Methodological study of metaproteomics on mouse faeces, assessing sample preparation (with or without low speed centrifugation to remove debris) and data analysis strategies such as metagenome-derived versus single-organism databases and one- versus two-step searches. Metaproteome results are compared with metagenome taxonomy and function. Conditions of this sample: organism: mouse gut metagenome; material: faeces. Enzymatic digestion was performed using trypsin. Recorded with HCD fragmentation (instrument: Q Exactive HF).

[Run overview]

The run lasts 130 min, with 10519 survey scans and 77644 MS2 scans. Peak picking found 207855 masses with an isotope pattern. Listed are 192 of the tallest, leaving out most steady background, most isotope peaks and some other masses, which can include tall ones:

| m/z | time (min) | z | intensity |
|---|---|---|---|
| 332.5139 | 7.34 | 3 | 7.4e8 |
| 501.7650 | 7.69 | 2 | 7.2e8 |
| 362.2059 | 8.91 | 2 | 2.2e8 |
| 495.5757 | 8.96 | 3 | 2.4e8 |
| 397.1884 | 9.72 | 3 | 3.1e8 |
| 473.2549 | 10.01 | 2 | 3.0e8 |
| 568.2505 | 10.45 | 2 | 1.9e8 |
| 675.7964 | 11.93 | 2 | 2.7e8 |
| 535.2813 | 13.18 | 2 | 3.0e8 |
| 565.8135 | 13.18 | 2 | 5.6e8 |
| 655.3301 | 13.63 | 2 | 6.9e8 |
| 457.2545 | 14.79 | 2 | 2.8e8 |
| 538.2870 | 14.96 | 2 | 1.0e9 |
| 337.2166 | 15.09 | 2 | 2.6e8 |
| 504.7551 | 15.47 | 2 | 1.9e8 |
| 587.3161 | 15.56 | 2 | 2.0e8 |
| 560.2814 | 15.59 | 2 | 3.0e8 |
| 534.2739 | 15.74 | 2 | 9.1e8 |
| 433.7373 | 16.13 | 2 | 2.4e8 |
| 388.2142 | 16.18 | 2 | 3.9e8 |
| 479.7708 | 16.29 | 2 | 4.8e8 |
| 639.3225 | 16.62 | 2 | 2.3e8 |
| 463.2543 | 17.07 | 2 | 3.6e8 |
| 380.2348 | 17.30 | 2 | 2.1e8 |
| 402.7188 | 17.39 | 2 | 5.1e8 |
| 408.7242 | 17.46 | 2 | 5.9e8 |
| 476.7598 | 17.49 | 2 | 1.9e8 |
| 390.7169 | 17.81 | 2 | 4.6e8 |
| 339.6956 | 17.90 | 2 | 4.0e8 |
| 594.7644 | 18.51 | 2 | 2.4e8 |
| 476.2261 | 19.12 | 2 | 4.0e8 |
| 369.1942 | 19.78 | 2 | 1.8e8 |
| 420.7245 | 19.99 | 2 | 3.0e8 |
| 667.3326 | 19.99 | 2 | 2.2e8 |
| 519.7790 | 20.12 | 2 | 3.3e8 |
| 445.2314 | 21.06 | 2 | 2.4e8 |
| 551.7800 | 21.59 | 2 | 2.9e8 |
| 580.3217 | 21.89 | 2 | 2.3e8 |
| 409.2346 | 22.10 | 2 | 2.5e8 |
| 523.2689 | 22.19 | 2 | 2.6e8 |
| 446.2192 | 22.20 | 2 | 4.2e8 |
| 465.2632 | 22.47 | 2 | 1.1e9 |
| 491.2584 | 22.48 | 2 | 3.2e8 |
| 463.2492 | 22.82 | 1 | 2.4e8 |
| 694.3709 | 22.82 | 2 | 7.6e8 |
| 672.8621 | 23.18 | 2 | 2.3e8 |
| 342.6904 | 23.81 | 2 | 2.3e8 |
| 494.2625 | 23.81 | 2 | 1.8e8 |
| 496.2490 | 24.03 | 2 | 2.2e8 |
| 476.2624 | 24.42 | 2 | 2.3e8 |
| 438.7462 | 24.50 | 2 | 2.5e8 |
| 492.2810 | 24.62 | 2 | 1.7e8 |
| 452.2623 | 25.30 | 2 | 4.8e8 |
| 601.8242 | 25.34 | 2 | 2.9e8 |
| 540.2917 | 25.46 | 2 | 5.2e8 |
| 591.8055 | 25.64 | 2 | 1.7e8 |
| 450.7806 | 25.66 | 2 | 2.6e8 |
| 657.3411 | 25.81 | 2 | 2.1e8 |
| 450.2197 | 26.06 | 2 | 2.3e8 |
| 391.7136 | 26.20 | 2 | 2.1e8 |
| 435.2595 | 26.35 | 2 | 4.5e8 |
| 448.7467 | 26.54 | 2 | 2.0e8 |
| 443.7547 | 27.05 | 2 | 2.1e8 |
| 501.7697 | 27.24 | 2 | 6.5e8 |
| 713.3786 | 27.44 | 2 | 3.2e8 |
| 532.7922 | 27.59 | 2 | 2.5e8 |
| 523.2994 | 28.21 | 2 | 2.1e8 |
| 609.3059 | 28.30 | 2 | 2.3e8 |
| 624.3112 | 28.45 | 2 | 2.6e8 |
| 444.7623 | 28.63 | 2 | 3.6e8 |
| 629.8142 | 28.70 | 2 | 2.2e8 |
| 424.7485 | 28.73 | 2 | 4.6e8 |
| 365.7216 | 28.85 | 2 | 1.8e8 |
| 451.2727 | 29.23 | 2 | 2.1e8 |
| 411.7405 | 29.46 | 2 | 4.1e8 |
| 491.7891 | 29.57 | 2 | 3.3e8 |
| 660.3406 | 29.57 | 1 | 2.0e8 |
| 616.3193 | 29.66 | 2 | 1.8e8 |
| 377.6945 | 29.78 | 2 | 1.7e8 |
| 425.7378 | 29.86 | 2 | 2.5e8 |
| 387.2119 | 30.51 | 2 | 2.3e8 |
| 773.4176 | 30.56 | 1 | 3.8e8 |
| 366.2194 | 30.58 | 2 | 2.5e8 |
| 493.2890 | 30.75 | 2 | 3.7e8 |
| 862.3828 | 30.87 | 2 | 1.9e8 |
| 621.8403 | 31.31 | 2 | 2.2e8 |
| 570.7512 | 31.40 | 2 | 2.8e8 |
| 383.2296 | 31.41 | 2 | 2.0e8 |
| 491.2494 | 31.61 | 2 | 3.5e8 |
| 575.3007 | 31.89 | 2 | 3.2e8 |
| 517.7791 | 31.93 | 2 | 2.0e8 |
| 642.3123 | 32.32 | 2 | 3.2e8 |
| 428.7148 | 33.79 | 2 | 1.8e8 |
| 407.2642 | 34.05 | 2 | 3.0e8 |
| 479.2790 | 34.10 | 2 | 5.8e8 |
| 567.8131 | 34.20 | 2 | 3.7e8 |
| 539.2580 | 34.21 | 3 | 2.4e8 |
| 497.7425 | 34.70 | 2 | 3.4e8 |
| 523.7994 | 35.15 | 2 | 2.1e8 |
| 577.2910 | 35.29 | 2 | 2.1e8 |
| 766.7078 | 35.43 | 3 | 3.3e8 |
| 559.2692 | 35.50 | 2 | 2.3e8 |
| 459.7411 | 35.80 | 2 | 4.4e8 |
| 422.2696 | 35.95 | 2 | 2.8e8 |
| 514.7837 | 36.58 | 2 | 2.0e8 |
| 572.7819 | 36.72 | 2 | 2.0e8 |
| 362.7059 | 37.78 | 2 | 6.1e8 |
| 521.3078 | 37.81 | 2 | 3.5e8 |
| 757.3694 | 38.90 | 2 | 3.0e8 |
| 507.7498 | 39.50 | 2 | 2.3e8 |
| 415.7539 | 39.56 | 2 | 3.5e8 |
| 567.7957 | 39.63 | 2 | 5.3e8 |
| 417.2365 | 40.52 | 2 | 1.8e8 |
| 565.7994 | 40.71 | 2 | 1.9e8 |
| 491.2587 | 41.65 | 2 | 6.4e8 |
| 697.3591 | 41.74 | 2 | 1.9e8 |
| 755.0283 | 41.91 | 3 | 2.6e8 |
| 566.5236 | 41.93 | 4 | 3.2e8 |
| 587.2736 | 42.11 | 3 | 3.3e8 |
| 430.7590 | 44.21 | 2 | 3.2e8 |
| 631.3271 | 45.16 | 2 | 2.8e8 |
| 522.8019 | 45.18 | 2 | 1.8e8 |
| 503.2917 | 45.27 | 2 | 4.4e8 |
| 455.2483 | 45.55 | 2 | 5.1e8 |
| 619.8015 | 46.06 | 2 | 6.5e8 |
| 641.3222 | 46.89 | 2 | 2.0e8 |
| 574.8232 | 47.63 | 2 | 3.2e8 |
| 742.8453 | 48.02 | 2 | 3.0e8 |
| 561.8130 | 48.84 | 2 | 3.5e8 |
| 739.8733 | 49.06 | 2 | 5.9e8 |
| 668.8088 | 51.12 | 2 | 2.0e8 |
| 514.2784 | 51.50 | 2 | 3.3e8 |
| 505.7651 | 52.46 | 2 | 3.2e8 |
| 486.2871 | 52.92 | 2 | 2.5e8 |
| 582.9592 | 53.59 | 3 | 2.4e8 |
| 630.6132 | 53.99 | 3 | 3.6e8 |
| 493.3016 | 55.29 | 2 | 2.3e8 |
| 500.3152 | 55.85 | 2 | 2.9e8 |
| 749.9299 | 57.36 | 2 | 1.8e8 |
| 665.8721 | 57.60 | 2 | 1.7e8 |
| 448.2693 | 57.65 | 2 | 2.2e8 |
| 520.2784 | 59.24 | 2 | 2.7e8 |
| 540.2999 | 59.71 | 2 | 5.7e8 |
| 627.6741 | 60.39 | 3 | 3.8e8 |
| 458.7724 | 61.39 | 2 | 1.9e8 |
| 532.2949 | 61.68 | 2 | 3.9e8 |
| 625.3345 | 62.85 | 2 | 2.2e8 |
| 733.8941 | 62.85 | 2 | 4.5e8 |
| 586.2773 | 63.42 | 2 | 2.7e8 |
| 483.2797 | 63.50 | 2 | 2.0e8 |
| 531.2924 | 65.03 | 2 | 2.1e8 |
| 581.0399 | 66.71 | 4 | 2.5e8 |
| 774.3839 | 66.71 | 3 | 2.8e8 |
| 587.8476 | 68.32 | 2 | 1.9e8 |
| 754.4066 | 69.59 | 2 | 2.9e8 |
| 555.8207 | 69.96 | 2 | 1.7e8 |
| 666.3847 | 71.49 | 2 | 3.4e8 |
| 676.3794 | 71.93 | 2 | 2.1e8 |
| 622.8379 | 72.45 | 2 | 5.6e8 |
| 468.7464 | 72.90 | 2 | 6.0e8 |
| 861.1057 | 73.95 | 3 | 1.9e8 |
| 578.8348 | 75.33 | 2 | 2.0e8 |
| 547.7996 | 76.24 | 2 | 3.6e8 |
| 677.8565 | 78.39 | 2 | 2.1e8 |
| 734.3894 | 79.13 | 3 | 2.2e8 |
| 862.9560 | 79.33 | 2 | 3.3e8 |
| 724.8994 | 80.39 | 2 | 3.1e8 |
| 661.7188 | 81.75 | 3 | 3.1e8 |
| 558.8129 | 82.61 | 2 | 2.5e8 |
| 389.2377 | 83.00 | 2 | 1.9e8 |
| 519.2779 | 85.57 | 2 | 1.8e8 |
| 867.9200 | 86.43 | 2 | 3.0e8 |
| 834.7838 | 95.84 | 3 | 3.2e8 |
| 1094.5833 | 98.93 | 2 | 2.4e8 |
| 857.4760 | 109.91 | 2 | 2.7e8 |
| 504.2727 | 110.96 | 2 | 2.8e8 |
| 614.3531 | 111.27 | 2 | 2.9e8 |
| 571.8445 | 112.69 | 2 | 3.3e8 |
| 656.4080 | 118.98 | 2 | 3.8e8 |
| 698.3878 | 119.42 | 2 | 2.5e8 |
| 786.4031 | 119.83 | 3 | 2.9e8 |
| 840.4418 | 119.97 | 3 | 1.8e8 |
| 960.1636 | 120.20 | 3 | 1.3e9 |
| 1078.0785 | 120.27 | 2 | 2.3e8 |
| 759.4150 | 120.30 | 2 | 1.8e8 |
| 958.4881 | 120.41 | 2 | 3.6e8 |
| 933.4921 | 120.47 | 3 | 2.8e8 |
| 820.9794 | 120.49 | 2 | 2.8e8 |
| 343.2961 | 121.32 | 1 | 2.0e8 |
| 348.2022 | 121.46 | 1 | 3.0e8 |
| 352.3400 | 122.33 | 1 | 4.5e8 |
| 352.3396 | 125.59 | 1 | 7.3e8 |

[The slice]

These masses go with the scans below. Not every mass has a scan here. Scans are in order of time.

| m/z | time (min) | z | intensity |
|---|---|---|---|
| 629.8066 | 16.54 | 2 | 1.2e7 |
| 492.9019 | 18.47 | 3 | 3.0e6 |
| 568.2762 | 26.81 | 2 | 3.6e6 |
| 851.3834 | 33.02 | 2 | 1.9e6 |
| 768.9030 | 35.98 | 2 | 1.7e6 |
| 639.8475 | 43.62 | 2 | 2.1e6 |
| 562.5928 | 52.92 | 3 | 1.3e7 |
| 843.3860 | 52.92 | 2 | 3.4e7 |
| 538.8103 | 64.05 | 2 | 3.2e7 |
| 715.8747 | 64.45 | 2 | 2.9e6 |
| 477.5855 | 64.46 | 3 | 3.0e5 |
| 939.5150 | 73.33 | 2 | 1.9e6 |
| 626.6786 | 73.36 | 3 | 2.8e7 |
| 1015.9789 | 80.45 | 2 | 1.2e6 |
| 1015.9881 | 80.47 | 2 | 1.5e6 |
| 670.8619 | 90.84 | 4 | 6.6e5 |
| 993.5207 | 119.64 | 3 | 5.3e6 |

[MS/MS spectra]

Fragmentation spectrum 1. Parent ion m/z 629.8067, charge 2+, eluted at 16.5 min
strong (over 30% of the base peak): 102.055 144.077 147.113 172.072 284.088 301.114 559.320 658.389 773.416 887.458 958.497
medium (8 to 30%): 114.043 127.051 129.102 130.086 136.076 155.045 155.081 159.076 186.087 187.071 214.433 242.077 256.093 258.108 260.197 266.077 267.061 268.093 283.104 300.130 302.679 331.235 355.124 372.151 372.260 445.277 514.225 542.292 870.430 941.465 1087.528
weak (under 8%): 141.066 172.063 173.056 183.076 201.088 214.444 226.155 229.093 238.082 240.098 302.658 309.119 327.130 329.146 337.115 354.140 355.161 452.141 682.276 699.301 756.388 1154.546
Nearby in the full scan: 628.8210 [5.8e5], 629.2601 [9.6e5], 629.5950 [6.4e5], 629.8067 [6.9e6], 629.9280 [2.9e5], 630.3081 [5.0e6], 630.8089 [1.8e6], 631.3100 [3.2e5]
Plausible peptides:
- NGEANDVNNALK (99%)
Marked peaks: 102.055 imm E | 129.102 y1-H2O | 130.086 y1-NH3 | 144.077 a2 | 147.113 y1 | 155.045 b2-NH3 | 159.076 int. GE-CO | 172.072 b2 | 183.076 int. EA-H2O | 186.087 int. AN | 187.071 int. GE | 201.088 int. EA | 229.093 int. NN | 240.098 int. GEA-H2O | 258.108 int. GEA | 260.197 y2 | 283.104 b3-H2O | 284.088 b3-NH3 | 300.130 int. NNA | 301.114 b3 | 329.146 int. NDV | 331.235 y3 | 354.140 b4-H2O | 355.124 b4-NH3 | 372.151 b4 | 445.277 y4 | 542.292 y5-NH3 | 559.320 y5 | 658.389 y6 | 682.276 b7-H2O | 756.388 y7-NH3 | 773.416 y7 | 870.430 y8-NH3 | 887.458 y8 | 941.465 y9-NH3 | 958.497 y9 | 1087.528 y10

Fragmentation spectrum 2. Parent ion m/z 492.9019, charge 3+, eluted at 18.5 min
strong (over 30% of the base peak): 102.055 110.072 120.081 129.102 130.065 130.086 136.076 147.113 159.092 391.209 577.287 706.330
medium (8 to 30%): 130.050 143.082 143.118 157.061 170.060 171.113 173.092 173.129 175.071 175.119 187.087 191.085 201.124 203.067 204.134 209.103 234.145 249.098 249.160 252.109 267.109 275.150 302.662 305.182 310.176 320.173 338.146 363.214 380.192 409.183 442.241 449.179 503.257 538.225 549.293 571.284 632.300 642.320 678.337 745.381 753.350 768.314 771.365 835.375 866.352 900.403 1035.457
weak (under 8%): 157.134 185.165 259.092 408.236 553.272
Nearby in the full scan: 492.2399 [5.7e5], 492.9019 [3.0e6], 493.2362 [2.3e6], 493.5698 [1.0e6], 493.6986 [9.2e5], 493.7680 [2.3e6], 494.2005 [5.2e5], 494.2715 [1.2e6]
Plausible peptides:
- RYAWEEAEHASK (99%)
Marked peaks: 102.055 imm E | 110.072 imm H | 129.102 y1-H2O | 130.086 y1-NH3 | 136.076 imm Y | 147.113 y1 | 159.092 imm W | 209.103 int. HA | 234.145 y2 | 249.098 int. EH-H2O | 259.092 int. EE | 267.109 int. EH | 305.182 y3 | 320.173 b2 | 338.146 int. AEH | 363.214 a3 | 391.209 b3 | 409.183 b6-H2O++ | 442.241 y4 | 549.293 a4 | 553.272 y5-H2O | 571.284 y5 | 577.287 b4 | 642.320 y6 | 678.337 a5 | 706.330 b5 | 753.350 y7-H2O | 771.365 y7 | 835.375 b6 | 900.403 y8 | 1035.457 b8

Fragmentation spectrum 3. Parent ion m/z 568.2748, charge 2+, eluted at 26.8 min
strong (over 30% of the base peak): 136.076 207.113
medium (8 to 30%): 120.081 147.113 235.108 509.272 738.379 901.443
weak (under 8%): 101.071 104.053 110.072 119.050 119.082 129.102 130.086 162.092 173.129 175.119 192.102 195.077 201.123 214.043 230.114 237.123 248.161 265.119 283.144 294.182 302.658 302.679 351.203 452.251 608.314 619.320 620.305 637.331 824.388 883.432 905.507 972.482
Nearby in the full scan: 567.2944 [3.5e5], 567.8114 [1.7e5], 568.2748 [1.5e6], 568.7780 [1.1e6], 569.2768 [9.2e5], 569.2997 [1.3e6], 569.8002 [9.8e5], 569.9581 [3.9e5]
Plausible peptides:
- YAYTQGTGFK (99%)
Marked peaks: 101.071 imm Q | 120.081 imm F | 129.102 y1-H2O | 130.086 y1-NH3 | 136.076 imm Y | 147.113 y1 | 207.113 a2 | 230.114 int. TQ | 235.108 b2 | 237.123 int. YT-CO | 265.119 int. YT | 294.182 y2 | 351.203 y3 | 452.251 y4 | 509.272 y5 | 619.320 y6-H2O | 620.305 y6-NH3 | 637.331 y6 | 738.379 y7 | 883.432 y8-H2O | 901.443 y8 | 972.482 y9

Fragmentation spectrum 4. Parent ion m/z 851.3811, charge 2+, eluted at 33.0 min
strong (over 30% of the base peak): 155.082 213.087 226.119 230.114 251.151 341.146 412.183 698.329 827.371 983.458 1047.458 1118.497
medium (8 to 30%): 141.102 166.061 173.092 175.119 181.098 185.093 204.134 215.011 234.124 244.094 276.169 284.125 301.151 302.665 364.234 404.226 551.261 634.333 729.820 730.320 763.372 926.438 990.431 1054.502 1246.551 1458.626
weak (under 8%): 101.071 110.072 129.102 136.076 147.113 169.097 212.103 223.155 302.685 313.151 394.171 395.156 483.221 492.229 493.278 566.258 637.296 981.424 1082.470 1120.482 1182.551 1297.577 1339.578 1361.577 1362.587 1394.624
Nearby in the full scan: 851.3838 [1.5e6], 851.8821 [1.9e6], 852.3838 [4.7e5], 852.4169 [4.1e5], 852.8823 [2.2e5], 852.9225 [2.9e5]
Plausible peptides:
- ATAPDQAGYEFM(+15.99)QTR (99%)
Marked peaks: 101.071 imm Q | 136.076 imm Y | 155.082 b2-H2O | 173.092 b2 | 175.119 y1 | 226.119 b3-H2O | 276.169 y2 | 284.125 int. APD | 341.146 int. PDQ | 404.226 y3 | 412.183 int. APDQ | 551.261 y4 | 566.258 b6-H2O | 634.333 y5-CH4SO | 637.296 b7-H2O | 698.329 y5 | 729.820 y12++ | 730.320 y12++ 13C | 763.372 y6-CH4SO | 827.371 y6 | 926.438 y7-CH4SO | 983.458 y8-CH4SO | 990.431 y7 | 1047.458 y8 | 1054.502 y9-CH4SO | 1118.497 y9 | 1182.551 y10-CH4SO | 1246.551 y10 | 1297.577 y11-CH4SO | 1361.577 y11 | 1362.587 b13-CH4SO | 1458.626 y12

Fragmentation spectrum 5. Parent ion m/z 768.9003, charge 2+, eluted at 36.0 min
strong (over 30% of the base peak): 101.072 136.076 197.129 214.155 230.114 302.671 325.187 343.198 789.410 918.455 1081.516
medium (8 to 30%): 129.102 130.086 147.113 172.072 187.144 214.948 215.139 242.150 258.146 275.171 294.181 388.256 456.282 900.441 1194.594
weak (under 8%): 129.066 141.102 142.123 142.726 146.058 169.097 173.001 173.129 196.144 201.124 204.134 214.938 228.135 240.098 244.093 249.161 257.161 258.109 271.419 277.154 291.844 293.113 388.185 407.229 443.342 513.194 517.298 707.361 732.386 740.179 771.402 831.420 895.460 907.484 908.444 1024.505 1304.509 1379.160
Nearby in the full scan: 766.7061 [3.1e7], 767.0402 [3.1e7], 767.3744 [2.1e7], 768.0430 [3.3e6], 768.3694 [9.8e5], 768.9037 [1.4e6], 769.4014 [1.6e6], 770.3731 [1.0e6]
Plausible peptides:
- ITQIYEGTNEIQK (99%)
Marked peaks: 101.072 imm Q | 129.102 y1-H2O | 130.086 y1-NH3 | 136.076 imm Y | 147.113 y1 | 187.144 a2 | 197.129 b2-H2O | 214.155 int. QI-CO | 215.139 b2 | 230.114 int. TQ | 242.150 int. QI | 244.093 int. NE | 249.161 int. IY-CO | 257.161 y2-H2O | 258.146 y2-NH3 | 275.171 y2 | 277.154 int. IY | 293.113 int. YE | 325.187 b3-H2O | 343.198 b3 | 388.256 y3 | 456.282 b4 | 517.298 y4 | 732.386 y6 | 771.402 y7-H2O | 789.410 y7 | 900.441 y8-H2O | 918.455 y8 | 1081.516 y9 | 1194.594 y10

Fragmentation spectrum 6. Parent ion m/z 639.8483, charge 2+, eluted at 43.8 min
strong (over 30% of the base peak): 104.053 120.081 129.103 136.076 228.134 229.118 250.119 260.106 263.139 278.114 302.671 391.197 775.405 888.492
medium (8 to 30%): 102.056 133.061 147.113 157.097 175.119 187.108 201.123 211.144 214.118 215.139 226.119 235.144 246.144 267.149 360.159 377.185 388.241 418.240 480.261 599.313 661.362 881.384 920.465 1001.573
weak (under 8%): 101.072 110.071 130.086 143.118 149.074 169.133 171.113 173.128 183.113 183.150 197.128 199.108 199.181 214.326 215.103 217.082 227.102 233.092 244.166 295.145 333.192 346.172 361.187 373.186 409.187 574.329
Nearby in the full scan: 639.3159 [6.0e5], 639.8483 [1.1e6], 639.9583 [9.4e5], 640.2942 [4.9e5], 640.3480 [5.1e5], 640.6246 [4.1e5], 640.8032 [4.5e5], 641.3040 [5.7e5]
Plausible peptides:
- NYLLNSGVAATR (95%)
Marked peaks: 136.076 imm Y | 175.119 y1 | 228.134 int. GVA | 250.119 a2 | 260.106 b2-H2O | 278.114 b2 | 373.186 b3-H2O | 391.197 b3 | 418.240 y4 | 574.329 y6 | 661.362 y7 | 775.405 y8 | 888.492 y9 | 1001.573 y10

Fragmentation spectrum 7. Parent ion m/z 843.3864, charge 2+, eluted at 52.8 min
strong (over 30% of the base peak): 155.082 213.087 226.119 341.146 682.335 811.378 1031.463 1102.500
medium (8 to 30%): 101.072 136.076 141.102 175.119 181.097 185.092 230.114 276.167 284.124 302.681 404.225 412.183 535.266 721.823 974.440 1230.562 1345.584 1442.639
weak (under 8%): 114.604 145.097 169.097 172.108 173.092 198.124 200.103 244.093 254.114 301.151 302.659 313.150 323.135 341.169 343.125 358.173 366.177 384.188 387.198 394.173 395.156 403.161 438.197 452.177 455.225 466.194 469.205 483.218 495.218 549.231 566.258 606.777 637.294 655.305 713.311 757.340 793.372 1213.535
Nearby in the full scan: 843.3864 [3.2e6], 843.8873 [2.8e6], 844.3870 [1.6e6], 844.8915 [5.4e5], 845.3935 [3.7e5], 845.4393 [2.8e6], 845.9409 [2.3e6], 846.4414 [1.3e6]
Against scan 4, this peptide measures about 15.99 Da lighter. Recurring here: that scan's b2, y1, y2 and y3. Shifted by that mass: scan 4's y4 to 535.266, y5 to 682.335, y6 to 811.378, y7 to 974.440, y8 to 1031.463.
Plausible peptides:
- ATAPDQAGYEFMQTR (99%)
Marked peaks: 101.072 imm Q | 136.076 imm Y | 141.102 int. AP-CO | 145.097 a2 | 155.082 b2-H2O | 169.097 int. AP | 172.108 int. QA-CO | 173.092 b2 | 175.119 y1 | 185.092 int. PD-CO | 200.103 int. QA | 213.087 int. PD | 226.119 b3-H2O | 230.114 int. QT | 244.093 int. DQ | 276.167 y2 | 284.124 int. APD | 341.146 int. PDQ | 387.198 y3-NH3 | 404.225 y3 | 412.183 int. APDQ | 438.197 b5-H2O | 469.205 int. PDQAG | 535.266 y4 | 566.258 b6-H2O | 606.777 y10-H2O++ | 637.294 b7-H2O | 655.305 b7 | 682.335 y5 | 713.311 y12-NH3++ | 721.823 y12++ | 757.340 y13++ | 793.372 y6-H2O | 811.378 y6 | 974.440 y7 | 1031.463 y8 | 1102.500 y9 | 1213.535 y10-NH3 | 1230.562 y10 | 1345.584 y11 | 1442.639 y12

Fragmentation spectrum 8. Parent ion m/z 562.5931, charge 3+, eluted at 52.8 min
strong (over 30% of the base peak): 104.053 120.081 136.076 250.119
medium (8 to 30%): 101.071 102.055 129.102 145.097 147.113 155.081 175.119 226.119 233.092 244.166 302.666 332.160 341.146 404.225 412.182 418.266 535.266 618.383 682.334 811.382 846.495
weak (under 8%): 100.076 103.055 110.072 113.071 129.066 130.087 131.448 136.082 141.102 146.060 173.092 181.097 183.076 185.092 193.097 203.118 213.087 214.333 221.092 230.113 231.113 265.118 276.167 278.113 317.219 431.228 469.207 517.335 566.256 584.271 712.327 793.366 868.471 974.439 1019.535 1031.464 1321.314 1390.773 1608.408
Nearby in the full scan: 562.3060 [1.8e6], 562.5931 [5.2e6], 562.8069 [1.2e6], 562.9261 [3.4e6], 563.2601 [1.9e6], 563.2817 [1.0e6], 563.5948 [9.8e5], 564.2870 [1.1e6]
The same neutral mass as scan 7, at another charge and at about the same time. The peaks in common include that scan's y1, y2, y3, y4, y5, y6, y7 and y8.
Plausible peptides:
- ATAPDQAGYEFMQTR (99%)
Marked peaks: 101.071 imm Q | 102.055 imm E | 104.053 imm M | 120.081 imm F | 129.066 int. AG | 136.076 imm Y | 145.097 a2 | 155.081 b2-H2O | 173.092 b2 | 175.119 y1 | 185.092 int. PD-CO | 193.097 int. GY-CO | 213.087 int. PD | 221.092 int. GY | 226.119 b3-H2O | 230.113 int. QT | 276.167 y2 | 341.146 int. PDQ | 404.225 y3 | 412.182 int. APDQ | 469.207 int. PDQAG | 535.266 y4 | 566.256 b6-H2O | 584.271 b6 | 682.334 y5 | 712.327 b8 | 793.366 y6-H2O | 811.382 y6 | 974.439 y7 | 1031.464 y8

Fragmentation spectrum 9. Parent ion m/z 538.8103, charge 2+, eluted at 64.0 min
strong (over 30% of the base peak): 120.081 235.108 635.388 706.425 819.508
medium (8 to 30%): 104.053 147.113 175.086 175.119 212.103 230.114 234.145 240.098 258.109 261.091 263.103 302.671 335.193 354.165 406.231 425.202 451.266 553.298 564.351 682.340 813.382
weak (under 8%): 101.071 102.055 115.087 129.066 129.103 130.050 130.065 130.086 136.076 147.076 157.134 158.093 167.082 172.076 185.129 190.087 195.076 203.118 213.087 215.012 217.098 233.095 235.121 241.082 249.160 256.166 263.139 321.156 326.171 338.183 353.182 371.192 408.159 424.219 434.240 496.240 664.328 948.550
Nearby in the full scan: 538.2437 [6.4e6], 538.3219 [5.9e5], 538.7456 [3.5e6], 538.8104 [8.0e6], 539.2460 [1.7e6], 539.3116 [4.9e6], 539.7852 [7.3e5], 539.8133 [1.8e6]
Plausible peptides:
- EQLAAILYR (95%)
Marked peaks: 101.071 imm Q | 102.055 a1 | 136.076 imm Y | 158.093 y1-NH3 | 175.119 y1 | 230.114 a2 | 240.098 b2-H2O | 241.082 b2-NH3 | 256.166 int. LAA | 258.109 b2 | 321.156 y2-NH3 | 338.183 y2 | 353.182 b3-H2O | 354.165 b3-NH3 | 371.192 b3 | 424.219 b4-H2O | 425.202 b4-NH3 | 434.240 y3-NH3 | 451.266 y3 | 496.240 b5-NH3 | 564.351 y4 | 635.388 y5 | 706.425 y6 | 819.508 y7

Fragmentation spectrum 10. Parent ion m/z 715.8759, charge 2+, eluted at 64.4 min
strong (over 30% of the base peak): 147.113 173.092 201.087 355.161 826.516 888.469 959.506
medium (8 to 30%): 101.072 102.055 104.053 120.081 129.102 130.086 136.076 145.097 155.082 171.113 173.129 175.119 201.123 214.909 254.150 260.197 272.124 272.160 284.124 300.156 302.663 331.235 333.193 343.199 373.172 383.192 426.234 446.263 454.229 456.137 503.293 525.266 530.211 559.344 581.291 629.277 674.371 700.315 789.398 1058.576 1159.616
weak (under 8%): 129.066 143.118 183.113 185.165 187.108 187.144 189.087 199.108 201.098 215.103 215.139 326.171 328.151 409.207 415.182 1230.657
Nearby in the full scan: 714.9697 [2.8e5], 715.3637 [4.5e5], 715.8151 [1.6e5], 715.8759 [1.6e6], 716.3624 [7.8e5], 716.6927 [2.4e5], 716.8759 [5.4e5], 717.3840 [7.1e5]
Plausible peptides:
- AEATVAVDDLDAIK (99%)
Marked peaks: 102.055 imm E | 129.102 y1-H2O | 130.086 y1-NH3 | 143.118 int. VA-CO | 147.113 y1 | 171.113 int. VA | 173.092 a2 | 173.129 int. TV-CO | 183.113 int. TV-H2O | 187.108 int. VD-CO | 201.087 b2 | 201.123 int. TV | 215.103 int. VD | 254.150 int. ATV-H2O | 260.197 y2 | 272.124 b3 | 272.160 int. ATV | 300.156 int. LDA | 331.235 y3 | 343.199 int. ATVA | 355.161 b4-H2O | 373.172 b4 | 415.182 int. DLDA | 446.263 y4 | 454.229 b5-H2O | 525.266 b6-H2O | 559.344 y5 | 674.371 y6 | 789.398 y7 | 888.469 y8 | 959.506 y9 | 1058.576 y10 | 1159.616 y11 | 1230.657 y12

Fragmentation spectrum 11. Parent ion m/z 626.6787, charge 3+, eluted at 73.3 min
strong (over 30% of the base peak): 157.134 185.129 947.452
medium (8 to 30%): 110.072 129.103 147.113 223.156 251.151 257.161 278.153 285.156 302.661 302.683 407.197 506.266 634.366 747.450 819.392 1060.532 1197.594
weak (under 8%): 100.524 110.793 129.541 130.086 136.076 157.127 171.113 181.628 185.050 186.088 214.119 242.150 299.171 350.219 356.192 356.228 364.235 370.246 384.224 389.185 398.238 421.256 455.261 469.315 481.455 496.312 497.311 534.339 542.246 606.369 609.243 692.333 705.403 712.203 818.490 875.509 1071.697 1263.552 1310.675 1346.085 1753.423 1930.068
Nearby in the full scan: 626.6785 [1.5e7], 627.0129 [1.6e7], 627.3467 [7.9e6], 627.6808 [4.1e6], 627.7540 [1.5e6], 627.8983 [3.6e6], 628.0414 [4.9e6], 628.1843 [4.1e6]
Plausible peptides:
- LAGGVAVLHIGAPSEVEMK (99%)
Marked peaks: 110.072 imm H | 129.103 y1-H2O | 130.086 y1-NH3 | 147.113 y1 | 157.134 a2 | 171.113 int. VA | 185.129 b2 | 186.088 int. AGG | 214.119 int. GGV | 223.156 int. LH-CO | 242.150 b3 | 251.151 int. LH | 278.153 y2 | 285.156 int. AGGV | 299.171 b4 | 350.219 int. VLH | 364.235 int. LHI | 370.246 a5 | 389.185 y3-H2O | 398.238 b5 | 407.197 y3 | 421.256 int. AVLH | 506.266 y4 | 542.246 int. PSEVE | 818.490 b9 | 819.392 y7 | 947.452 y9 | 1060.532 y10 | 1197.594 y11 | 1310.675 y12

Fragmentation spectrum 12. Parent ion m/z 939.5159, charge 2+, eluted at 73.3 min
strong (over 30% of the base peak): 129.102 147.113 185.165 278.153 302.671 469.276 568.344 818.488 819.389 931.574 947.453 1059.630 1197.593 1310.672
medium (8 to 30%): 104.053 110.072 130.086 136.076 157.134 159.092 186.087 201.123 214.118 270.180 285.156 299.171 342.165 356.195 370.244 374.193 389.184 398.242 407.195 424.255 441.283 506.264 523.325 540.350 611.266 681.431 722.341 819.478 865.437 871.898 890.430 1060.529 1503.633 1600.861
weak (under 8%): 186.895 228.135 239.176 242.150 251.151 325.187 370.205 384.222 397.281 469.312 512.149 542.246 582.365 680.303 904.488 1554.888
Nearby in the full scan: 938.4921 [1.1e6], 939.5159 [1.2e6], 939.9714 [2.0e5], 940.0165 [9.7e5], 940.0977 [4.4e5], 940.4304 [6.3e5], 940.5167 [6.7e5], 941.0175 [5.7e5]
Same neutral mass as scan 11, at another charge and at about the same time. The peaks in common include scan 11's y2, y3, y4, y7, y9, y10, y11 and y12.
Plausible peptides:
- LAGGVAVLHIGAPSEVEMK (99%)
Marked peaks: 104.053 imm M | 110.072 imm H | 129.102 y1-H2O | 130.086 y1-NH3 | 147.113 y1 | 157.134 a2 | 186.087 int. AGG | 214.118 int. GGV | 228.135 int. GVA | 242.150 b3 | 251.151 int. LH | 270.180 int. VAV | 278.153 y2 | 285.156 int. AGGV | 299.171 b4 | 370.244 a5 | 389.184 y3-H2O | 398.242 b5 | 407.195 y3 | 441.283 a6 | 469.276 b6 | 506.264 y4 | 540.350 a7 | 542.246 int. PSEVE | 568.344 b7 | 681.431 b8 | 722.341 y6 | 818.488 b9 | 819.389 y7 | 890.430 y8 | 931.574 b10 | 947.453 y9 | 1059.630 b12 | 1060.529 y10 | 1197.593 y11 | 1310.672 y12 | 1600.861 b17

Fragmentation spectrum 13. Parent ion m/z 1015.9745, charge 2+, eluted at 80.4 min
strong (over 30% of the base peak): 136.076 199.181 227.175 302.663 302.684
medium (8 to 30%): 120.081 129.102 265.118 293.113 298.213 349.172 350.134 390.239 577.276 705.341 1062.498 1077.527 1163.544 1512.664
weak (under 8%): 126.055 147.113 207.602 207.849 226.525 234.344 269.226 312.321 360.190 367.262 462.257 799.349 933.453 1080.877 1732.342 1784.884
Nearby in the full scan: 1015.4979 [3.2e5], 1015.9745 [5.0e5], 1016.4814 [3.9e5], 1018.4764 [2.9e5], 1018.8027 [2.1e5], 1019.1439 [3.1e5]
Plausible peptides:
- LIYEGEYTEDIQDLSDK (99%)
Marked peaks: 129.102 y1-H2O | 136.076 imm Y | 147.113 y1 | 199.181 a2 | 227.175 b2 | 265.118 int. YT | 293.113 int. YE | 349.172 y3 | 350.134 int. YEG | 390.239 b3 | 462.257 y4 | 705.341 b6 | 933.453 y8 | 1062.498 y9 | 1163.544 y10 | 1512.664 y13

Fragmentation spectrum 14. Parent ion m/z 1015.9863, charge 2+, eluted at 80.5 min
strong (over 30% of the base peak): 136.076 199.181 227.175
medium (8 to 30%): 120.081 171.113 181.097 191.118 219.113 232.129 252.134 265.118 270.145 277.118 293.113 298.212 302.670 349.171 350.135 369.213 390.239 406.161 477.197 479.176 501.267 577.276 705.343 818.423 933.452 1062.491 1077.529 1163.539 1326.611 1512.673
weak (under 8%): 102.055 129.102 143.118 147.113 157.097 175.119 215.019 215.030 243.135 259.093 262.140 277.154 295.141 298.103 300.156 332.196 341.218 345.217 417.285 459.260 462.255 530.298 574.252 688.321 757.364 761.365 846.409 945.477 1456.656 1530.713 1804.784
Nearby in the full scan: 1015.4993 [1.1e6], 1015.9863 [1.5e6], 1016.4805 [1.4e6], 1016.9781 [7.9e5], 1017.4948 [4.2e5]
Same precursor as scan 13 and at about the same time. Shared peaks include that scan's b6, y1, y3, y4, y8, y9, y10 and y13.
Plausible peptides:
- LIYEGEYTEDIQDLSDK (90%)
Marked peaks: 102.055 imm E | 129.102 y1-H2O | 136.076 imm Y | 147.113 y1 | 199.181 a2 | 227.175 b2 | 262.140 y2 | 265.118 int. YT | 277.154 int. IY | 293.113 int. YE | 349.171 y3 | 350.135 int. YEG | 390.239 b3 | 462.255 y4 | 479.176 int. YEGE | 501.267 b4-H2O | 688.321 y6-NH3 | 705.343 b6 | 818.423 y7 | 933.452 y8 | 1062.491 y9 | 1163.539 y10 | 1326.611 b11 | 1512.673 y13 | 1804.784 y15

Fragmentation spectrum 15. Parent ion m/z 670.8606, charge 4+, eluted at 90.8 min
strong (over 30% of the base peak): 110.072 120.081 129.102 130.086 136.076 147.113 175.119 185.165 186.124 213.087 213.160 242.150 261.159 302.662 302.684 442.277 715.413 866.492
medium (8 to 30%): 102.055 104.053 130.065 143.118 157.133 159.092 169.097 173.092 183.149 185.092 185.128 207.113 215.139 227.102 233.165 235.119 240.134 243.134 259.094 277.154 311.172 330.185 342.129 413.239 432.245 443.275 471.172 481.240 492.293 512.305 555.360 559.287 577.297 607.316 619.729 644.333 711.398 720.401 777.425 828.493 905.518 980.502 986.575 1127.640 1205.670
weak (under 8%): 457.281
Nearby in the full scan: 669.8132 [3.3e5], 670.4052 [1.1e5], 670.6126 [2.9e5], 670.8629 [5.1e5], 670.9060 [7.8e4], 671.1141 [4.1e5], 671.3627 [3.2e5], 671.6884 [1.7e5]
Plausible peptides:
- AGLLHDIGKVPDEEPELPHALLGMK selected as M+1 (90%)
Marked peaks: 102.055 imm E | 104.053 imm M | 110.072 imm H | 129.102 y1-H2O | 130.086 y1-NH3 | 147.113 y1 | 242.150 b3 | 342.129 int. PDE | 471.172 int. PDEE | 492.293 b5 | 559.287 y15+++ | 607.316 b6 | 720.401 b7 | 777.425 b8 | 866.492 y8 | 905.518 b9 | 986.575 b10-H2O | 1205.670 y11

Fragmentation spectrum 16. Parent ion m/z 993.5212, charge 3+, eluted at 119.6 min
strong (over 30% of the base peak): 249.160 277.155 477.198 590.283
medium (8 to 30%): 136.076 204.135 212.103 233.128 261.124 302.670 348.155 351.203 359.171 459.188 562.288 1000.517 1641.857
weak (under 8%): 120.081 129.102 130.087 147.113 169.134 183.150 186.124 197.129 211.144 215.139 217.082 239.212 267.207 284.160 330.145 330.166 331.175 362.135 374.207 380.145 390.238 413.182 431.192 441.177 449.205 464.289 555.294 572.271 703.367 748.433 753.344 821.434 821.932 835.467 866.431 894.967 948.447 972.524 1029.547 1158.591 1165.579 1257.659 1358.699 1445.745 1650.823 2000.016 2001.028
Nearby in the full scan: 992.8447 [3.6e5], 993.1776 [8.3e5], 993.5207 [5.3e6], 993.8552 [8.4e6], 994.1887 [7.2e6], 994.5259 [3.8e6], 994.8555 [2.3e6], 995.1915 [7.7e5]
Plausible peptides:
- IYIPYSEIPNFPVSTVEGHSGNLIFGK (99%)
Marked peaks: 120.081 imm F | 129.102 y1-H2O | 130.087 y1-NH3 | 136.076 imm Y | 147.113 y1 | 169.134 int. PV-CO | 183.150 int. IP-CO | 186.124 y2-H2O | 197.129 int. PV | 204.135 y2 | 211.144 int. IP | 212.103 int. PN | 217.082 int. SE | 233.128 int. PY-CO | 249.160 a2 | 261.124 int. PY | 277.155 b2 | 284.160 int. PVS | 330.145 int. PYS-H2O | 330.166 int. SEI | 348.155 int. PYS | 351.203 y3 | 359.171 int. PNF | 362.135 int. YSE-H2O | 374.207 int. YIP | 380.145 int. YSE | 390.238 b3 | 464.289 y4 | 477.198 int. PYSE | 555.294 int. PNFPV | 590.283 int. PYSEI | 748.433 y7 | 821.434 y16++ | 821.932 y16++ 13C | 835.467 y8 | 866.431 b7 | 894.967 y17++ | 972.524 y9 | 1000.517 y19++ | 1029.547 y10 | 1158.591 y11 | 1257.659 y12 | 1358.699 y13 | 1445.745 y14 | 1641.857 y16 | 2000.016 y19 | 2001.028 y19 13C

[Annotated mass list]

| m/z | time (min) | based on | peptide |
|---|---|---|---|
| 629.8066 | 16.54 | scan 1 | NGEANDVNNALK |
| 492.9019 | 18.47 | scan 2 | RYAWEEAEHASK |
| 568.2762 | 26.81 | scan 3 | YAYTQGTGFK |
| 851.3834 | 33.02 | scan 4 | ATAPDQAGYEFM(+15.99)QTR |
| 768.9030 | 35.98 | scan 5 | ITQIYEGTNEIQK |
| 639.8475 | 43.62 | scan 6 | NYLLNSGVAATR |
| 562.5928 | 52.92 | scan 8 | ATAPDQAGYEFMQTR |
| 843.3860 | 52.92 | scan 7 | ATAPDQAGYEFMQTR |
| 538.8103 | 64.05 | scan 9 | EQLAAILYR |
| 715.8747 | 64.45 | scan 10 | AEATVAVDDLDAIK |
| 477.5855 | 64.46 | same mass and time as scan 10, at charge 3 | AEATVAVDDLDAIK |
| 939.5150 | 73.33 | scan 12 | LAGGVAVLHIGAPSEVEMK |
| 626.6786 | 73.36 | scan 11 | LAGGVAVLHIGAPSEVEMK |
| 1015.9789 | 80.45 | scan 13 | LIYEGEYTEDIQDLSDK |
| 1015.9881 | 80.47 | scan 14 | LIYEGEYTEDIQDLSDK |
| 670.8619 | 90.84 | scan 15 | AGLLHDIGKVPDEEPELPHALLGMK selected as M+1 |
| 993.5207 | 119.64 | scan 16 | IYIPYSEIPNFPVSTVEGHSGNLIFGK |